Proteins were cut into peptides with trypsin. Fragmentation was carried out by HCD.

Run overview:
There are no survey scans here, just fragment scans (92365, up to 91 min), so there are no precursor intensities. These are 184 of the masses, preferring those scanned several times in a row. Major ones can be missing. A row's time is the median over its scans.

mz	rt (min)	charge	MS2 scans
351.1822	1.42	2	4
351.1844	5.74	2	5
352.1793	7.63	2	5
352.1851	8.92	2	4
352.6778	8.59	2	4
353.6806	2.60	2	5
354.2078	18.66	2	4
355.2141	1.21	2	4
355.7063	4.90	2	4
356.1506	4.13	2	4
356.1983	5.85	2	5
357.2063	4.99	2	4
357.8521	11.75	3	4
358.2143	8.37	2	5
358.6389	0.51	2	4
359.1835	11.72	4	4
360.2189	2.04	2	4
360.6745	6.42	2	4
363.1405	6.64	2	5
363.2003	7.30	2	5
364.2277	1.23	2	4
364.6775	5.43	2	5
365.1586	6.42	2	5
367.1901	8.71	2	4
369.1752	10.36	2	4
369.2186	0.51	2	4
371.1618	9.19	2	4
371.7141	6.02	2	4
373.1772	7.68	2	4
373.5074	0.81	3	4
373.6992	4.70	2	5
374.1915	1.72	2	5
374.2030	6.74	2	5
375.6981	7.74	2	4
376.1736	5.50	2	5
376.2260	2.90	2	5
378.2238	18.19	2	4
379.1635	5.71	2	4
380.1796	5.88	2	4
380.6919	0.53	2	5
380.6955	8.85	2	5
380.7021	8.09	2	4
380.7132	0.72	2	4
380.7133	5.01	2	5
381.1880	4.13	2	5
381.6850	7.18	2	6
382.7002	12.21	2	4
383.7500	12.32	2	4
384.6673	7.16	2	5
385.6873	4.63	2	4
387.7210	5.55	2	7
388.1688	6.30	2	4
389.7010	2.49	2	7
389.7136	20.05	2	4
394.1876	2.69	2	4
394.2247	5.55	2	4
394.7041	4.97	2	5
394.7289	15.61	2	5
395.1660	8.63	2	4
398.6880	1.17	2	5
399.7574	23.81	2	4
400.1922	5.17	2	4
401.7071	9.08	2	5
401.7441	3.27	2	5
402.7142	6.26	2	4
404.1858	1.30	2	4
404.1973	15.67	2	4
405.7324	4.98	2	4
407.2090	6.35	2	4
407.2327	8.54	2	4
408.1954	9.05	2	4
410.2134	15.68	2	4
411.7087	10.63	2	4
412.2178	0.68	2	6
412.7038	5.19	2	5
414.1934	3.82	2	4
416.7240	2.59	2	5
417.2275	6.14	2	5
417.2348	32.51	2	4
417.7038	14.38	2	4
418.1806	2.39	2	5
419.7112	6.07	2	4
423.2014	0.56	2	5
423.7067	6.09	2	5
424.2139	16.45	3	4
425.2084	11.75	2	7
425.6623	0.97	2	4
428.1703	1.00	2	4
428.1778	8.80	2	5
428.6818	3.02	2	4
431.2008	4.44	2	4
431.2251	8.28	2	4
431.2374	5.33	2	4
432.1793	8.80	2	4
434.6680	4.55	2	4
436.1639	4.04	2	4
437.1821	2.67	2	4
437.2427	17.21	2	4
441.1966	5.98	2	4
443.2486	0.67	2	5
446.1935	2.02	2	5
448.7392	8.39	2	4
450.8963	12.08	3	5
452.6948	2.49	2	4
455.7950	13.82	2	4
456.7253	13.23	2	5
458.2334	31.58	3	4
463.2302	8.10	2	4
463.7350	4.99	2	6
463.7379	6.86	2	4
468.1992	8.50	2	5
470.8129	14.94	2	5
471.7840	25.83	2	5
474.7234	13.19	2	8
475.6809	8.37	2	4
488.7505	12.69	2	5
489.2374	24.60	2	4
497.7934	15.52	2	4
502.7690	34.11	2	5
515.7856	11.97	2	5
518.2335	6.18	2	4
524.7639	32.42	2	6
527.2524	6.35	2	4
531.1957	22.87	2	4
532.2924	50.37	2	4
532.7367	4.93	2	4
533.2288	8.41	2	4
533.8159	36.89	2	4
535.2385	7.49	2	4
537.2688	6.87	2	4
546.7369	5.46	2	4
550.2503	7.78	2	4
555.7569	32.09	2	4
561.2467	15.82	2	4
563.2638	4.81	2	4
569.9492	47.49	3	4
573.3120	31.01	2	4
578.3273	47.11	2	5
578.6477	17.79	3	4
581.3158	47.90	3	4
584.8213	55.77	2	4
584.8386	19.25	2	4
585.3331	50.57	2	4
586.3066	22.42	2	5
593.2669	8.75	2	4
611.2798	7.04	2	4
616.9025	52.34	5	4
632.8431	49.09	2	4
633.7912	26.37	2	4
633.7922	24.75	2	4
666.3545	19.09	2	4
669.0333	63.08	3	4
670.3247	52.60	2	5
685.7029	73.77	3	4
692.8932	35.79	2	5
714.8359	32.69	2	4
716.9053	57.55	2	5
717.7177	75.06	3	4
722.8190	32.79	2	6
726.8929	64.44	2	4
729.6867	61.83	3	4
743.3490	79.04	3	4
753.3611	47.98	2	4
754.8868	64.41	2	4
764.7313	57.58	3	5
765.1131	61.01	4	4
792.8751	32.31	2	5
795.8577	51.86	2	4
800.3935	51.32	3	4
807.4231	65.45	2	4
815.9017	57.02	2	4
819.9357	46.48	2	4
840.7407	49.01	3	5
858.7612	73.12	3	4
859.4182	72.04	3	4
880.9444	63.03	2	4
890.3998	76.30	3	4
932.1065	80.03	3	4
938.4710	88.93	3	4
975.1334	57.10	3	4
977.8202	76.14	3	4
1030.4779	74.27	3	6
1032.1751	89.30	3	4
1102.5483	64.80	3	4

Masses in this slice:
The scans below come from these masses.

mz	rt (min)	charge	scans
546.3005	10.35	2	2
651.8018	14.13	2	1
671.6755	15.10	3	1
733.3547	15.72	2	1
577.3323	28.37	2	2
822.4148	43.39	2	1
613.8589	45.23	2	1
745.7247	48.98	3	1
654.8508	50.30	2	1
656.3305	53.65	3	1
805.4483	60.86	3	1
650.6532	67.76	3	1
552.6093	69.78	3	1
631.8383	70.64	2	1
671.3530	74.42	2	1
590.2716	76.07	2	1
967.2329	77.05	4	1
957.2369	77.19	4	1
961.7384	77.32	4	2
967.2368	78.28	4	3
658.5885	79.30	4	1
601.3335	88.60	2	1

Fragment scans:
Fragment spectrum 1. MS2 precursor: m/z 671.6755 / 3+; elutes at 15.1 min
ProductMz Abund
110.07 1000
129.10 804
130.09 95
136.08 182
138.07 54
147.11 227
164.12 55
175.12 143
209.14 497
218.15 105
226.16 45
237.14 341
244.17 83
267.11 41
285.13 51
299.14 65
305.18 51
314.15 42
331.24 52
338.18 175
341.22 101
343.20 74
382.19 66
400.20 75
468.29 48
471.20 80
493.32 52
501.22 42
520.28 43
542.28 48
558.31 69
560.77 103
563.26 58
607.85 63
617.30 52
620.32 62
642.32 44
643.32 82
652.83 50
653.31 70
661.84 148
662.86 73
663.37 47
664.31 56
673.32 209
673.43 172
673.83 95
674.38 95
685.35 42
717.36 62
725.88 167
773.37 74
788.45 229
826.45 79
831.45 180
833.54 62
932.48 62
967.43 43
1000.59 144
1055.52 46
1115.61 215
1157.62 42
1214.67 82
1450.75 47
Best match: HVYYPGLQSHPEHHIAK
Match probability: 99%
Explained peaks: {"imm(H)": 110.07, "y1-H2O": 129.10, "y1-NH3": 130.09, "imm(Y)": 136.08, "y1": 147.11, "a2": 209.14, "y2": 218.15, "b2": 237.14, "int(EH)": 267.11, "y3": 331.24, "b3-H2O": 382.19, "b3": 400.20, "y4": 468.29, "int(HPEH)": 501.22, "int(PGLQSH)": 620.32, "int(PEHHIA)": 685.35, "y13²⁺": 725.88, "b13²⁺": 773.37, "y7": 831.45, "y13": 1450.75}

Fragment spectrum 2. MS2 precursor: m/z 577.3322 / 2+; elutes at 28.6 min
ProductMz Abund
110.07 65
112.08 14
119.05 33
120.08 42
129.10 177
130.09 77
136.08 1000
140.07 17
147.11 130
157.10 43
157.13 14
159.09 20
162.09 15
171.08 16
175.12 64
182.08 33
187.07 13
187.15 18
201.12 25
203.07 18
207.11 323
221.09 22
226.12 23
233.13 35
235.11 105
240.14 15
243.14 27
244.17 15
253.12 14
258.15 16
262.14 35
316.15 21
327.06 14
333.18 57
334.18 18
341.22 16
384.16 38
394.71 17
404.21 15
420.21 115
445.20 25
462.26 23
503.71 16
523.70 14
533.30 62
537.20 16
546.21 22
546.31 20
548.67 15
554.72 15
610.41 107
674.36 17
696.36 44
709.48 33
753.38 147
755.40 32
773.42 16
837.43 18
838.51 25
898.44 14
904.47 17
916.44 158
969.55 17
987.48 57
Best match: SDLEVPLRPK
Match probability: 90%
Explained peaks: {"y1-H2O": 129.10, "y1-NH3": 130.09, "y1": 147.11, "b2": 203.07, "y2": 244.17, "b3": 316.15, "b4": 445.20, "y5": 610.41, "y6": 709.48, "y7": 838.51}

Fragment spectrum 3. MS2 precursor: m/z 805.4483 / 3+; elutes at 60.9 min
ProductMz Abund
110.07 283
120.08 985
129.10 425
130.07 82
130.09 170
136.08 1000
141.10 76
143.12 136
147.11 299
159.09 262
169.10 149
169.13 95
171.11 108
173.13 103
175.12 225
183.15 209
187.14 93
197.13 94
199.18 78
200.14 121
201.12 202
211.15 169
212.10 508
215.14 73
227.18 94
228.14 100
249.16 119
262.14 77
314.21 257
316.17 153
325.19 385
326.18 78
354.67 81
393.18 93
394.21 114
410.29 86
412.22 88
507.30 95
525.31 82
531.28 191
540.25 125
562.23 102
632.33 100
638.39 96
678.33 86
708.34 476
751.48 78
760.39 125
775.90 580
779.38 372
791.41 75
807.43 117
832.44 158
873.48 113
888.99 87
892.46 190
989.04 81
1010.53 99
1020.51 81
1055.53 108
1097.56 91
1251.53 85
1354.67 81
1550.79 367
Best match: IPNISILLPVEQSHIQTPTGEK
Match probability: 99%
Explained peaks: {"imm(H)": 110.07, "y1-H2O": 129.10, "y2-NH3²⁺": 130.07, "y1-NH3": 130.09, "y1": 147.11, "a2": 183.15, "b2": 211.15, "int(ISI)": 314.21, "b3": 325.19, "int(PNIS)": 412.22, "b5-H2O": 507.30, "b5": 525.31, "y5": 531.28, "y6": 632.33, "b6": 638.39, "b7": 751.48, "y7": 760.39, "y14²⁺": 775.90, "y15²⁺": 832.44, "y8": 873.48, "y16²⁺": 888.99, "y18²⁺": 989.04, "y9": 1010.53, "y10": 1097.56, "y12": 1354.67, "y14": 1550.79}

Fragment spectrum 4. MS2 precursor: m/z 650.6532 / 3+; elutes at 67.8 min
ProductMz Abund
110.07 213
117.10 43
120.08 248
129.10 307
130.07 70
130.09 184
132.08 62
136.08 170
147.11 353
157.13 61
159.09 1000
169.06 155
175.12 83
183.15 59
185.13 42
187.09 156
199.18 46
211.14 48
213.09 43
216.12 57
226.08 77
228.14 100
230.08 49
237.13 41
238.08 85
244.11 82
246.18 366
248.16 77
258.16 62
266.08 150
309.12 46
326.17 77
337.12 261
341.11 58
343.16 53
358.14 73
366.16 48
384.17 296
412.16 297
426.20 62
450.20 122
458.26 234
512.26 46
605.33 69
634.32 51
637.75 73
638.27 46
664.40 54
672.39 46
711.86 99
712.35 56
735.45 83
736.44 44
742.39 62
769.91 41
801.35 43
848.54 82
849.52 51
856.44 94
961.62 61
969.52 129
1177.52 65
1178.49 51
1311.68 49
Best match: AN[Ammonia-loss]GWVQDNIINHFPDVK
Match probability: 70%
Explained peaks: {"imm(H)": 110.07, "imm(F)": 120.08, "y1-H2O": 129.10, "y1-NH3": 130.09, "y1": 147.11, "imm(W)": 159.09, "b2": 169.06, "int(PD)": 213.09, "b3": 226.08, "int(VQ)": 228.14, "int(DN)": 230.08, "y2": 246.18, "int(VQD)": 343.16, "int(QDN)": 358.14, "a4": 384.17, "b4": 412.16, "y4": 458.26, "int(INHF)": 512.26, "y5": 605.33, "y12-NH3²⁺": 711.86, "y6": 742.39, "y13²⁺": 769.91, "y7": 856.44, "y8": 969.52, "y11": 1311.68}

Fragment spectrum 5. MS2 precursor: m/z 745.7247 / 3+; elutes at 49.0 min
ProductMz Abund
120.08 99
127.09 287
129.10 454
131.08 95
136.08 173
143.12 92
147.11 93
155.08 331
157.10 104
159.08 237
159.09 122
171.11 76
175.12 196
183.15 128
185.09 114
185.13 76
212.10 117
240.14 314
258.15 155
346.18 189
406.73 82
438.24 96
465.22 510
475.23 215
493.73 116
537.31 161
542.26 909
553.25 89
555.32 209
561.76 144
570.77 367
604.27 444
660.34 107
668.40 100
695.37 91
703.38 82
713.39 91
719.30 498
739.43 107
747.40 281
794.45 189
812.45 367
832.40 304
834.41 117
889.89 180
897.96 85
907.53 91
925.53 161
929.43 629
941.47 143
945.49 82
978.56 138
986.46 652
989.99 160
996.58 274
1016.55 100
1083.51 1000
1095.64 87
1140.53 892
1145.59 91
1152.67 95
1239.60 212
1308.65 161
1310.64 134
Best match: no peptide assigned

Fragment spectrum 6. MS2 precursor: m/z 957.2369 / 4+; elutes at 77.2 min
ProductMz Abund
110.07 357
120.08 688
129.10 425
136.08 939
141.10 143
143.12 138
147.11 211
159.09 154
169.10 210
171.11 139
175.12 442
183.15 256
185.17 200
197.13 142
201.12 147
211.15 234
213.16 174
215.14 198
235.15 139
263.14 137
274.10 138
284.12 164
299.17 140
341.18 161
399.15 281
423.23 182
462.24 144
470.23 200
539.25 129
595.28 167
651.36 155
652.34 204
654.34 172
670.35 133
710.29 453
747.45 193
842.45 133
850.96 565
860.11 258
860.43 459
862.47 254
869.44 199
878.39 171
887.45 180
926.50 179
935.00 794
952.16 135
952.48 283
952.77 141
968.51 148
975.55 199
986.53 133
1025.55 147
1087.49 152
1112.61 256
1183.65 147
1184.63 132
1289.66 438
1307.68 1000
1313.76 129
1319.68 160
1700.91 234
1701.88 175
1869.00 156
Best match: EGSITSIQAVYVPADDLT[Dehydrated]DPAPATTFAHLDATTVLSR
Match probability: 10%
Also possible: EGSITSIQAVYVPADDLTD[Dehydrated]PAPATTFAHLDATTVLSR [10%]; EGSITSIQAVYVPAD[Dehydrated]DLTDPAPATTFAHLDATTVLSR [10%]; EGSITSIQAVYVPADD[Dehydrated]LTDPAPATTFAHLDATTVLSR [10%]
The peaks do not settle the modification site.
Explained peaks, assuming the first: {"imm(H)": 110.07, "imm(F)": 120.08, "imm(Y)": 136.08, "int(PA-CO)": 141.10, "int(AV-CO)": 143.12, "int(PA)": 169.10, "int(AV)": 171.11, "y1": 175.12, "int(VL-CO)": 185.17, "int(VP)": 197.13, "int(SI)": 201.12, "int(VL)": 213.16, "int(IT)": 215.14, "int(VY-CO)": 235.15, "int(VY)": 263.14, "b3": 274.10, "int(QAV)": 299.17, "int(APAT)": 341.18, "int(PADD)": 399.15, "y8-NH3²⁺": 423.23, "int(QAVY)": 462.24, "b5-H2O": 470.23, "b7-H2O": 670.35, "y7": 747.45, "y16-NH3²⁺": 842.45, "y16²⁺": 850.96, "y25³⁺": 860.11, "y25³⁺ M+1": 860.43, "y8": 862.47, "b9-H2O": 869.44, "b9": 887.45, "y18-NH3²⁺": 926.50, "y18²⁺": 935.00, "b10-H2O": 968.51, "y9": 975.55, "b10": 986.53, "y10": 1112.61, "y11": 1183.65, "y25²⁺": 1289.66, "y16": 1700.91, "y18": 1869.00}

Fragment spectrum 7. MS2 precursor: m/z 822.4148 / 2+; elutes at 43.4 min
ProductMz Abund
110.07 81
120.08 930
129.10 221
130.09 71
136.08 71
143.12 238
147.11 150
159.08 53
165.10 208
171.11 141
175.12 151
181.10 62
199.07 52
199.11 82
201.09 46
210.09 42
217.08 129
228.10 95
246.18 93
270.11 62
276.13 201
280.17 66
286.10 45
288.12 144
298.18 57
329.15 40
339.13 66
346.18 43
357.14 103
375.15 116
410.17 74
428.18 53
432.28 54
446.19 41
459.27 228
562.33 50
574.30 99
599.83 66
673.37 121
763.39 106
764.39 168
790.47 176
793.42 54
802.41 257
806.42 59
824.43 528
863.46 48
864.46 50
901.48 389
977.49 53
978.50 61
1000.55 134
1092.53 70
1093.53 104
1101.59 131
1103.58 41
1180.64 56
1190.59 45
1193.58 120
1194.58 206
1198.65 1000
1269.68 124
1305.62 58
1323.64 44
Best match: ASSEAPTVVEVDLGNR
Match probability: 99%
Explained peaks: {"int(LG-CO)": 143.12, "b2": 159.08, "int(LG)": 171.11, "y1": 175.12, "int(PT-H2O)": 181.10, "int(SE-H2O)": 199.07, "int(PT)": 199.11, "int(EA)": 201.09, "int(SE)": 217.08, "b3-H2O": 228.10, "int(SEA-H2O)": 270.11, "int(PTV-H2O)": 280.17, "int(SEA)": 288.12, "int(PTV)": 298.18, "y3": 346.18, "b4-H2O": 357.14, "b4": 375.15, "b5-H2O": 428.18, "b5": 446.19, "y4": 459.27, "y5": 574.30, "y11²⁺": 599.83, "y6": 673.37, "y7": 802.41, "y8": 901.48, "y9": 1000.55, "y10": 1101.59, "y11-H2O": 1180.64, "y11": 1198.65, "y12": 1269.68}

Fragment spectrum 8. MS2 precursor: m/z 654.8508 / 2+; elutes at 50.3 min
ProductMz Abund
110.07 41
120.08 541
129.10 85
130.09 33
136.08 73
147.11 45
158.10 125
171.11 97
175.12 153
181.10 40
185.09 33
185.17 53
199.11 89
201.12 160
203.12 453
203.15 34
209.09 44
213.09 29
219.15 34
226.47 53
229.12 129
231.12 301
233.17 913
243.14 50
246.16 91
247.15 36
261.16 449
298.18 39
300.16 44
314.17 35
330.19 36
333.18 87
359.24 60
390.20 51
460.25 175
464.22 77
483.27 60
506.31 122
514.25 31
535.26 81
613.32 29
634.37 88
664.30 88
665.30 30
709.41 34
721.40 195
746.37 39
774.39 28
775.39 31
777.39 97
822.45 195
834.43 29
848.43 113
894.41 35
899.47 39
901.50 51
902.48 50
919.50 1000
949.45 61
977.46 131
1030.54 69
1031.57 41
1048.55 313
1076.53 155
Best match: FLEPTSQFLAR
Match probability: 99%
Explained peaks: {"imm(F)": 120.08, "int(PT-CO)": 171.11, "y1": 175.12, "int(PT-H2O)": 181.10, "int(PT)": 199.11, "a2": 233.17, "int(LE)": 243.14, "y2": 246.16, "b2": 261.16, "y3": 359.24, "b3": 390.20, "y8²⁺": 460.25, "y4": 506.31, "y5": 634.37, "y6": 721.40, "y7": 822.45, "y8-NH3": 902.48, "y8": 919.50, "y9-H2O": 1030.54, "y9": 1048.55}

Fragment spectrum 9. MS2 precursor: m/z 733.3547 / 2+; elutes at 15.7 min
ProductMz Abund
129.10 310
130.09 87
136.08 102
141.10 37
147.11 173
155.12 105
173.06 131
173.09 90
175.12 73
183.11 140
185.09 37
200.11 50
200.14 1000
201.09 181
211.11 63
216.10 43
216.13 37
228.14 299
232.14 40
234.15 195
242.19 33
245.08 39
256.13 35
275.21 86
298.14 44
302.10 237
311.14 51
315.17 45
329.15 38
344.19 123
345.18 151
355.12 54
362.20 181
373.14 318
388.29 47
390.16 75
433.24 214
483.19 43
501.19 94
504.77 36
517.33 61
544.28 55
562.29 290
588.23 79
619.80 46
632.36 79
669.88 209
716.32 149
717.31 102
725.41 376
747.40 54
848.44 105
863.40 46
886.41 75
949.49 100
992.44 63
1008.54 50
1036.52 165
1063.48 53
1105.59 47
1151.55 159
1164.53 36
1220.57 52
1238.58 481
Best match: NLSDSTTDDELKK
Match probability: 99%
Explained peaks: {"y1-H2O": 129.10, "y1-NH3": 130.09, "y1": 147.11, "a2": 200.14, "b2-NH3": 211.11, "b2": 228.14, "y2": 275.21, "b3-NH3": 298.14, "b3": 315.17, "y3": 388.29, "y4": 517.33, "y11²⁺": 619.80, "y5": 632.36, "y6": 747.40, "y7": 848.44, "y8": 949.49, "y9": 1036.52, "y10": 1151.55, "y11-H2O": 1220.57, "y11": 1238.58}
Likely interfering peptide: AETTAEEEETEVK, charge 2, m/z 733.33; its peaks: b2 201.09, y7 863.40, y8 992.44, y9 1063.48, y10 1164.53

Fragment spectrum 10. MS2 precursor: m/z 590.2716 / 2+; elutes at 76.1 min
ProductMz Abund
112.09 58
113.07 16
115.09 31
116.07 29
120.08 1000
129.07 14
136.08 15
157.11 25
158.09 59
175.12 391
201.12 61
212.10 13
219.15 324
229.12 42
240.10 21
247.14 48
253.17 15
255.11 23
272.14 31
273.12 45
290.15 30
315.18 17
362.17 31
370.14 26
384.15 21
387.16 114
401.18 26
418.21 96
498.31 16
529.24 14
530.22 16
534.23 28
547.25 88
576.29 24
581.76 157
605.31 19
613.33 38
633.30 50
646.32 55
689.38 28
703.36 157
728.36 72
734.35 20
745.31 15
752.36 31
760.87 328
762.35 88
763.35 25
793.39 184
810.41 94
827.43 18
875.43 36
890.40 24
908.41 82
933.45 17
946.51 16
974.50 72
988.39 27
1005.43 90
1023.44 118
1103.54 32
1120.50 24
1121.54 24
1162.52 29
Best match: RDDFVEQDR
Match probability: 99%
Explained peaks: {"imm(R-NH3)": 112.09, "imm(F)": 120.08, "y1-H2O": 157.11, "y1-NH3": 158.09, "y1": 175.12, "int(VE-CO)": 201.12, "int(FV-CO)": 219.15, "int(VE)": 229.12, "int(FV)": 247.14, "b2-NH3": 255.11, "b2": 272.14, "y2-NH3": 273.12, "y2": 290.15, "int(DFV)": 362.17, "b3-NH3": 370.14, "b3": 387.16, "y3-NH3": 401.18, "y3": 418.21, "y4-H2O": 529.24, "y4-NH3": 530.22, "b4": 534.23, "y4": 547.25, "prec-NH3²⁺": 581.76, "a5": 605.31, "b5": 633.30, "y5": 646.32, "y6": 793.39, "b7": 890.40, "y7": 908.41, "b8": 1005.43, "y8": 1023.44}

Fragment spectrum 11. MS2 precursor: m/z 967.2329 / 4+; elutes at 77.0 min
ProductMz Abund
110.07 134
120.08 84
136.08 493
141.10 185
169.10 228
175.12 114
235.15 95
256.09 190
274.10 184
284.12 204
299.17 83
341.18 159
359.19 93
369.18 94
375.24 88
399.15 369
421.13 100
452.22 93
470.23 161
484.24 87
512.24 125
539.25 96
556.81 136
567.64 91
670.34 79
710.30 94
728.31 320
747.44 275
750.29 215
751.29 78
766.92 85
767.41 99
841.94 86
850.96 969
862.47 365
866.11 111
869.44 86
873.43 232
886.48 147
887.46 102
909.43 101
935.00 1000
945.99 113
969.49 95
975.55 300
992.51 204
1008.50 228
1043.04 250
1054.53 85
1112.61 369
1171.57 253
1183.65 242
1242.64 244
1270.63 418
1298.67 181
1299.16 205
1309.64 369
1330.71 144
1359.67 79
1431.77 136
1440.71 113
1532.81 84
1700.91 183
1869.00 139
Best match: none found

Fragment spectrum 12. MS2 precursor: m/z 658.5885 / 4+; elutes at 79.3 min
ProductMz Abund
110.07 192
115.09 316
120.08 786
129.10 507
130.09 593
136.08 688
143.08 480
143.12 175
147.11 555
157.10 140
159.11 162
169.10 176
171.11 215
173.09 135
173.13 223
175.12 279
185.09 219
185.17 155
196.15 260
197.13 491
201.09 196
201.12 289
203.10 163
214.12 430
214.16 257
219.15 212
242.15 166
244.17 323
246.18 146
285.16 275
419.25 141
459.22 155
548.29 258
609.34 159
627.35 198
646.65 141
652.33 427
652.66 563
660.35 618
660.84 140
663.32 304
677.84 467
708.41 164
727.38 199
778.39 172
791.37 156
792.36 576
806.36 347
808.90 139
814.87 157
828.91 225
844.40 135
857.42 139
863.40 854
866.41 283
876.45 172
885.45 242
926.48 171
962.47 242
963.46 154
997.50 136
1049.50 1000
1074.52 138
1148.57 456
Best match: AAAAAGLTVAEVTGSNVVSVAEDELMR
Match probability: 99%
Explained peaks: {"a2": 115.09, "b2": 143.08, "b3": 214.12, "int(AGL)": 242.15, "b4": 285.16, "y3": 419.25, "y4": 548.29, "b8-H2O": 609.34, "b8": 627.35, "y5": 663.32, "b9-H2O": 708.41, "y6": 792.36, "y7": 863.40, "y8": 962.47, "y9": 1049.50, "y10": 1148.57}

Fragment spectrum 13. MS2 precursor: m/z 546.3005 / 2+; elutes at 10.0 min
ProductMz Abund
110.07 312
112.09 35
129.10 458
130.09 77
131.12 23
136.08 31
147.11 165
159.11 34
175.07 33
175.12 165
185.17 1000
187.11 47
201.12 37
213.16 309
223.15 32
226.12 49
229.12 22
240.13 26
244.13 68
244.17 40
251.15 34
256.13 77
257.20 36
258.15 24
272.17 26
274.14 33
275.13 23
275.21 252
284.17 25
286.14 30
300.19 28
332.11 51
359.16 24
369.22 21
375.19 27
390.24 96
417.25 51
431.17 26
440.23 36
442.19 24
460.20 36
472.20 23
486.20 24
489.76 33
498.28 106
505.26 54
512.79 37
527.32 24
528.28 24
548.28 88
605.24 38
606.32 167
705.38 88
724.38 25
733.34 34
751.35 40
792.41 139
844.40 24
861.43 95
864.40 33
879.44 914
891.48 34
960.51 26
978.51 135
Best match: IVSSVTDDKK
Match probability: 99%
Explained peaks: {"y1-H2O": 129.10, "y1-NH3": 130.09, "y1": 147.11, "int(VS-CO)": 159.11, "int(SS)": 175.07, "a2": 185.17, "int(VS)": 187.11, "int(VT)": 201.12, "b2": 213.16, "int(DK)": 244.13, "int(VSS-H2O)": 256.13, "y2-H2O": 257.20, "int(VSS)": 274.14, "y2": 275.21, "b3": 300.19, "int(TDD)": 332.11, "int(DDK)": 359.16, "b4-H2O": 369.22, "int(SSVT)": 375.19, "y3": 390.24, "y8²⁺": 440.23, "int(TDDK)": 460.20, "y9²⁺": 489.76, "y4": 505.26, "y5": 606.32, "y6": 705.38, "y7": 792.41, "y8-H2O": 861.43, "y8": 879.44, "y9-H2O": 960.51, "y9": 978.51}

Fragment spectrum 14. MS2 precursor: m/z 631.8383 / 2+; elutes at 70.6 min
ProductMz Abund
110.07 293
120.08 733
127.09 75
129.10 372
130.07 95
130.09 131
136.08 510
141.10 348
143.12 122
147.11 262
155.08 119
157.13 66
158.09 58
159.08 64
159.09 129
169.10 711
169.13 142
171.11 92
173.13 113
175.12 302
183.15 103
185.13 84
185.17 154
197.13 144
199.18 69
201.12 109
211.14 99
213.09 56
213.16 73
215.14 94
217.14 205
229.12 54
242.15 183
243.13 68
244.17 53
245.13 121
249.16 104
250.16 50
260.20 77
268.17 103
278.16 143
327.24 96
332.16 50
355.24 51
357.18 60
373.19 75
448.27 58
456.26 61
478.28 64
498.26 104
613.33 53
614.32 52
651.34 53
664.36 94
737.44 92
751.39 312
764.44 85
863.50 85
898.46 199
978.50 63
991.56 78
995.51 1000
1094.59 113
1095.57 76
Best match: APVPFSWVFGR
Match probability: 99%
Explained peaks: {"imm(F)": 120.08, "a2": 141.10, "y1-NH3": 158.09, "imm(W)": 159.09, "b2": 169.10, "int(PV-CO)": 169.13, "y1": 175.12, "int(PV)": 197.13, "int(PF-CO)": 217.14, "int(PF)": 245.13, "b3-H2O": 250.16, "b3": 268.17, "int(PFS)": 332.16, "int(SWV)": 373.19, "y4": 478.28, "y8²⁺": 498.26, "y5": 664.36, "y6": 751.39, "y7": 898.46, "y8": 995.51, "y9": 1094.59}

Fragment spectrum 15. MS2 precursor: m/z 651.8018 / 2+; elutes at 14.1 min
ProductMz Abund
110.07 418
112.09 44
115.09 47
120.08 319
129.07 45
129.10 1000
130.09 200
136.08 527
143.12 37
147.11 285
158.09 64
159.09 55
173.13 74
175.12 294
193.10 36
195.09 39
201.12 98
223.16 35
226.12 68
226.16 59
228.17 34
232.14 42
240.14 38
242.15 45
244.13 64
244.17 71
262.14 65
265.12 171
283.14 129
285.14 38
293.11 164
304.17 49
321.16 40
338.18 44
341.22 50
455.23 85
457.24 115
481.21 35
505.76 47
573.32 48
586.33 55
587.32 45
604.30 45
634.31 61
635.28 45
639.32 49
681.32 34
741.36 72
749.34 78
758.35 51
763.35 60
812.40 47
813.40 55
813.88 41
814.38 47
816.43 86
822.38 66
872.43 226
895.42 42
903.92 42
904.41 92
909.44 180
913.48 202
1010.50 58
Best match: YETPAHNDIDK
Match probability: 99%
Explained peaks: {"imm(H)": 110.07, "y1-H2O": 129.10, "y1-NH3": 130.09, "imm(Y)": 136.08, "y1": 147.11, "y2-H2O": 244.13, "y2": 262.14, "a2": 265.12, "b2": 293.11, "y8²⁺": 455.23, "y9²⁺": 505.76, "y5": 604.30, "y6": 741.36, "y7": 812.40, "y8": 909.44, "y9": 1010.50}

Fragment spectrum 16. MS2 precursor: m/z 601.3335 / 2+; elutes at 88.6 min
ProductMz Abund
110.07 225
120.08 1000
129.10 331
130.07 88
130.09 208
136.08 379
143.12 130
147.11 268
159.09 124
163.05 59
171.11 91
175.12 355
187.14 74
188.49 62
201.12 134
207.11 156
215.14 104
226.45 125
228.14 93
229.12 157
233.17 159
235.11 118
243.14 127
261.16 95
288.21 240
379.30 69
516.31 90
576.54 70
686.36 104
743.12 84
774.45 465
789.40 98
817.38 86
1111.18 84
Best match: unidentified

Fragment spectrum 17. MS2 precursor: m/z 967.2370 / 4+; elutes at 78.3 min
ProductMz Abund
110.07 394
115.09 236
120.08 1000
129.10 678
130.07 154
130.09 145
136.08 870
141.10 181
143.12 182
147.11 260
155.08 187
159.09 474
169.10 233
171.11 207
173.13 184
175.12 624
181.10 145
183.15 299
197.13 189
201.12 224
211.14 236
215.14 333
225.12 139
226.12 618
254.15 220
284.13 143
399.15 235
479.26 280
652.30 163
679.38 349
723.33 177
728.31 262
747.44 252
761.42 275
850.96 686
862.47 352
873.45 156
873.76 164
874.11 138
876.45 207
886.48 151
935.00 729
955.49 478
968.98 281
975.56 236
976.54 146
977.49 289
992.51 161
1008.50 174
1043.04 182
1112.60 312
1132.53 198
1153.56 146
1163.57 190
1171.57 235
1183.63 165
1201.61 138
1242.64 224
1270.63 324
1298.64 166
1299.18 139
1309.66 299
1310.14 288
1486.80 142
Best match: EGSITSIQAVYVPADDLTDPAPATTFAHLDATTVLSR, carrying a sodium ion in place of a proton (+21.982 Da) at an undetermined site
Match probability: 40%
Explained peaks: {"imm(H)": 110.07, "imm(F)": 120.08, "imm(Y)": 136.08, "int(PA-CO)": 141.10, "int(AV-CO)": 143.12, "int(PA)": 169.10, "int(AV)": 171.11, "int(SI-CO)": 173.13, "y1": 175.12, "int(VP)": 197.13, "int(SI)": 201.12, "int(IT)": 215.14, "int(PAD)": 284.13, "int(PADD)": 399.15, "y9-H2O²⁺": 479.26, "y7": 747.44, "y16²⁺": 850.96, "y8": 862.47, "y17²⁺": 886.48, "y18²⁺": 935.00, "y9": 975.56, "y19²⁺": 992.51, "b10": 1008.50, "y20²⁺": 1043.04, "y10": 1112.60, "b11-H2O": 1153.56, "b11": 1171.57, "y11": 1183.63, "a12": 1242.64, "b12": 1270.63, "y25²⁺": 1298.64}

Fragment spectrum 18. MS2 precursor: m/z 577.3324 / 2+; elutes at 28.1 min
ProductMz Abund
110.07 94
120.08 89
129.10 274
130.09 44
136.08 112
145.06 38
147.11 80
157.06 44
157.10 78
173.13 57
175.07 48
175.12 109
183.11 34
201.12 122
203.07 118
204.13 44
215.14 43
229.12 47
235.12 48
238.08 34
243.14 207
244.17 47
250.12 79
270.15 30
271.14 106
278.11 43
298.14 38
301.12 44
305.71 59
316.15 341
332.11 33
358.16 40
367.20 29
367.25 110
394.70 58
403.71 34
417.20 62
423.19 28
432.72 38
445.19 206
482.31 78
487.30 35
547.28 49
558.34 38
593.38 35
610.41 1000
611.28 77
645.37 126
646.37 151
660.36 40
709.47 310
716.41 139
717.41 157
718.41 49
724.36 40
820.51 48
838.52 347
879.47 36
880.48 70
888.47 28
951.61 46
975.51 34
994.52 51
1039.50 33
The same precursor as scan 2. The peaks in common include scan 2's b2, b3, b4, y1, y2, y5, y6 and y7.
Best match: SDLEVPLRPK
Match probability: 99%
Explained peaks: {"y1-H2O": 129.10, "y1-NH3": 130.09, "y1": 147.11, "a2": 175.07, "int(DL-CO)": 201.12, "b2": 203.07, "int(LE-CO)": 215.14, "int(DL)": 229.12, "int(LE)": 243.14, "y2": 244.17, "b3-H2O": 298.14, "y5²⁺": 305.71, "b3": 316.15, "int(DLE)": 358.16, "int(PLR)": 367.25, "a4": 417.20, "b4": 445.19, "y5-NH3": 593.38, "y5": 610.41, "y6": 709.47, "y7-H2O": 820.51, "y7": 838.52, "y8": 951.61}

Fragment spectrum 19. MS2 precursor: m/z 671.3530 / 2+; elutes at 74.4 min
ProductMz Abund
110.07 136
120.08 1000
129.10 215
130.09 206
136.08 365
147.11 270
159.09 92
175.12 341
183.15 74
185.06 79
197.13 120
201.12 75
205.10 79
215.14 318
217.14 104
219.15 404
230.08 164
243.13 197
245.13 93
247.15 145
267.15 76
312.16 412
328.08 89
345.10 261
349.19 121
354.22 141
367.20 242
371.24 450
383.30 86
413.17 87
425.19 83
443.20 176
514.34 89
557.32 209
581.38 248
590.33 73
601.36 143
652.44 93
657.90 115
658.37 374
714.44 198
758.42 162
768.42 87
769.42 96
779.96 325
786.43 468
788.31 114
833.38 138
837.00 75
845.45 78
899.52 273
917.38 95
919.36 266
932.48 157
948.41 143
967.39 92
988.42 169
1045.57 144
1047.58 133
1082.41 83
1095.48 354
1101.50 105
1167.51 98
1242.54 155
Best match: [Gln->pyro-Glu]-QVTMLQTWPVR
Match probability: 99%
Explained peaks: {"imm(W)": 159.09, "y1": 175.12, "b3": 312.16, "y3-NH3": 354.22, "y3": 371.24, "b4-H2O": 425.19, "b4": 443.20, "y4": 557.32, "y5": 658.37, "y6-H2O": 768.42, "y6": 786.43, "y7": 899.52}

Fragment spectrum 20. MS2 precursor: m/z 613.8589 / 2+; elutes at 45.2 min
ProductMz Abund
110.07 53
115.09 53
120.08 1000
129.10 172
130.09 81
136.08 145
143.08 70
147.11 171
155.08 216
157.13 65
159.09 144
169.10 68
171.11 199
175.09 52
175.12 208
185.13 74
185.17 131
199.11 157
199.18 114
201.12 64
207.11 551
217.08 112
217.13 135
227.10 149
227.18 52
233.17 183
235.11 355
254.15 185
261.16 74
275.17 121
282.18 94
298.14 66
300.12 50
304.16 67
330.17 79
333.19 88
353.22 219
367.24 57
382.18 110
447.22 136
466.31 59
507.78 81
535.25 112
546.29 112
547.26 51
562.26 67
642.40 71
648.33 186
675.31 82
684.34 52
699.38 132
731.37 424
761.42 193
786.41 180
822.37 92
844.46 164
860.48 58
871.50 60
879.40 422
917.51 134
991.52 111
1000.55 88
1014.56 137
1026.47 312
Best match: LVPGVILSDGTR
Match probability: 99%
Explained peaks: {"y1": 175.12, "a2": 185.17, "y3": 333.19, "b4": 367.24, "b5": 466.31, "y10²⁺": 507.78, "y5": 535.25, "y6": 648.33, "y7": 761.42, "y8": 860.48, "y9": 917.51, "y10": 1014.56}

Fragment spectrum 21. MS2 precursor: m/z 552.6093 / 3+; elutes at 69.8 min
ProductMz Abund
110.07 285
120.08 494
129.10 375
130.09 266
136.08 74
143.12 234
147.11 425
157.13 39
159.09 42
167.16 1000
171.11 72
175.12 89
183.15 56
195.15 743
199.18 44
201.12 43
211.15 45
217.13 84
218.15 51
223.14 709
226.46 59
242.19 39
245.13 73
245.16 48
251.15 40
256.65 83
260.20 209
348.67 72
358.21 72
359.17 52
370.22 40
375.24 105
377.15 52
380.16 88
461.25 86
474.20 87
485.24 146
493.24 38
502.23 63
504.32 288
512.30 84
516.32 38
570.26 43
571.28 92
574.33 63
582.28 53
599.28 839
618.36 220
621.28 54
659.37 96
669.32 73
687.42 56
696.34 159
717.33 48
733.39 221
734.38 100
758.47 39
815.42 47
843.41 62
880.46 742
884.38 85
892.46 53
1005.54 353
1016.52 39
Best match: GIEYEAIFEDLTQK
Match probability: 60%
Explained peaks: {"imm(F)": 120.08, "y1-H2O": 129.10, "y1-NH3": 130.09, "imm(Y)": 136.08, "a2": 143.12, "y1": 147.11, "b2": 171.11, "y3-H2O": 358.21}

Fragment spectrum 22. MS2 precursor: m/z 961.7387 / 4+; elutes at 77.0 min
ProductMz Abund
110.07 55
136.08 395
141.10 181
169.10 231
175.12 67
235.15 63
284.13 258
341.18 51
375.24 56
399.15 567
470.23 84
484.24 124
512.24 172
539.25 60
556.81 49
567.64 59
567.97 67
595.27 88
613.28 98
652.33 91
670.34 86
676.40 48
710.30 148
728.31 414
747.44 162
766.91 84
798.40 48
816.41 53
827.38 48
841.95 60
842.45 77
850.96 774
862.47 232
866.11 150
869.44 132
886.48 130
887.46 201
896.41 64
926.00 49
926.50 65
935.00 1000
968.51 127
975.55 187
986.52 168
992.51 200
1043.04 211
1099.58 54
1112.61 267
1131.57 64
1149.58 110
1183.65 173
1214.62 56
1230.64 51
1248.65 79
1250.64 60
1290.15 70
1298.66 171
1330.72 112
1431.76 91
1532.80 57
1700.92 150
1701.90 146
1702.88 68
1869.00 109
Best match: EGSITSIQAVYVPADDLTDPAPATTFAHLDATTVLSR
Match probability: 99%
Explained peaks: {"imm(H)": 110.07, "imm(Y)": 136.08, "int(PA-CO)": 141.10, "int(PA)": 169.10, "y1": 175.12, "int(PAD)": 284.13, "int(APAT)": 341.18, "y3": 375.24, "int(PADD)": 399.15, "b5-H2O": 470.23, "int(PADDL)": 512.24, "y10²⁺": 556.81, "y16³⁺": 567.64, "y16³⁺ M+1": 567.97, "int(PADDLT)": 613.28, "b7-H2O": 670.34, "y6": 676.40, "y7": 747.44, "y14²⁺": 766.91, "b8-H2O": 798.40, "b8": 816.41, "y16-H2O²⁺": 841.95, "y16-NH3²⁺": 842.45, "y16²⁺": 850.96, "y8": 862.47, "y25³⁺": 866.11, "b9-H2O": 869.44, "y17²⁺": 886.48, "b9": 887.46, "y18-H2O²⁺": 926.00, "y18-NH3²⁺": 926.50, "y18²⁺": 935.00, "b10-H2O": 968.51, "y9": 975.55, "b10": 986.52, "y19²⁺": 992.51, "y20²⁺": 1043.04, "y21²⁺": 1099.58, "y10": 1112.61, "b11-H2O": 1131.57, "b11": 1149.58, "y11": 1183.65, "y23²⁺": 1214.62, "b12-H2O": 1230.64, "b12": 1248.65, "y25-NH3²⁺": 1290.15, "y25²⁺": 1298.66, "y12": 1330.72, "y13": 1431.76, "y16": 1700.92, "y18": 1869.00}

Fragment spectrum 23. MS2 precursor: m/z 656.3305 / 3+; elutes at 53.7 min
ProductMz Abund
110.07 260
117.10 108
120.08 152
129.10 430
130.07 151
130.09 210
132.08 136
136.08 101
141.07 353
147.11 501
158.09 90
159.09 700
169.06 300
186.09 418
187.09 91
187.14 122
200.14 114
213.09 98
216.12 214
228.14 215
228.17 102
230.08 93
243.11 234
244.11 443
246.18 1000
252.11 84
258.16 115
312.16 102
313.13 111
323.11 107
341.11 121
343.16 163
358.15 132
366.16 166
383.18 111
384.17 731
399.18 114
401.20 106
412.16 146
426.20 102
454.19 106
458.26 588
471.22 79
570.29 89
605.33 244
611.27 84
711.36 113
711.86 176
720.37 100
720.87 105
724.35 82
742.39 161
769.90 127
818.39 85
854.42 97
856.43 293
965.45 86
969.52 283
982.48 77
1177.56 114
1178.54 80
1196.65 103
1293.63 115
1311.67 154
Best match: ANGWVQDNIINHFPDVK
Match probability: 99%
Explained peaks: {"imm(H)": 110.07, "imm(F)": 120.08, "y1-H2O": 129.10, "y1-NH3": 130.09, "y1": 147.11, "a2": 158.09, "imm(W)": 159.09, "b2-NH3": 169.06, "b2": 186.09, "b2 M+1": 187.09, "int(VQ-CO)": 200.14, "int(PD)": 213.09, "int(VQ)": 228.14, "y2-H2O": 228.17, "int(DN)": 230.08, "b3": 243.11, "y2": 246.18, "int(NH)": 252.11, "int(PDV)": 312.16, "int(VQD)": 343.16, "int(NHF)": 399.18, "b4-NH3": 412.16, "y4": 458.26, "int(QDNI)": 471.22, "y5": 605.33, "y12-H2O²⁺": 711.36, "y12-NH3²⁺": 711.86, "y12²⁺": 720.37, "y12²⁺ M+1": 720.87, "y6": 742.39, "y13²⁺": 769.90, "y7": 856.43, "y8": 969.52, "y10": 1196.65, "y11": 1311.67}

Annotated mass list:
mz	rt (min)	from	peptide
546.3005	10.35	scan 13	IVSSVTDDKK
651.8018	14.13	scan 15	YETPAHNDIDK
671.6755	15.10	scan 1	HVYYPGLQSHPEHHIAK
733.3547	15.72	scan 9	NLSDSTTDDELKK
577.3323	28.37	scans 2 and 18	SDLEVPLRPK
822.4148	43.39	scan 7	ASSEAPTVVEVDLGNR
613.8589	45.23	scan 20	LVPGVILSDGTR
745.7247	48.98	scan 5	not assigned
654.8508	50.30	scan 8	FLEPTSQFLAR
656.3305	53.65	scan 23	ANGWVQDNIINHFPDVK
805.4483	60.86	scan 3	IPNISILLPVEQSHIQTPTGEK
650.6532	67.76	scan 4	AN[Ammonia-loss]GWVQDNIINHFPDVK (uncertain)
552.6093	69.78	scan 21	GIEYEAIFEDLTQK (uncertain)
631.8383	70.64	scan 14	APVPFSWVFGR
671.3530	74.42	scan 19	[Gln->pyro-Glu]-QVTMLQTWPVR
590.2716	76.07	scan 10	RDDFVEQDR
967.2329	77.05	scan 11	not assigned
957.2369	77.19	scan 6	EGSITSIQAVYVPADDLT[Dehydrated]DPAPATTFAHLDATTVLSR (only a guess)
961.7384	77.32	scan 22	EGSITSIQAVYVPADDLTDPAPATTFAHLDATTVLSR
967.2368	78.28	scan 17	EGSITSIQAVYVPADDLTDPAPATTFAHLDATTVLSR and a sodium ion in place of a proton (+21.982 Da), position not fixed by the fragments (only a guess)
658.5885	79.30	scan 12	AAAAAGLTVAEVTGSNVVSVAEDELMR
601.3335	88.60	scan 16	not assigned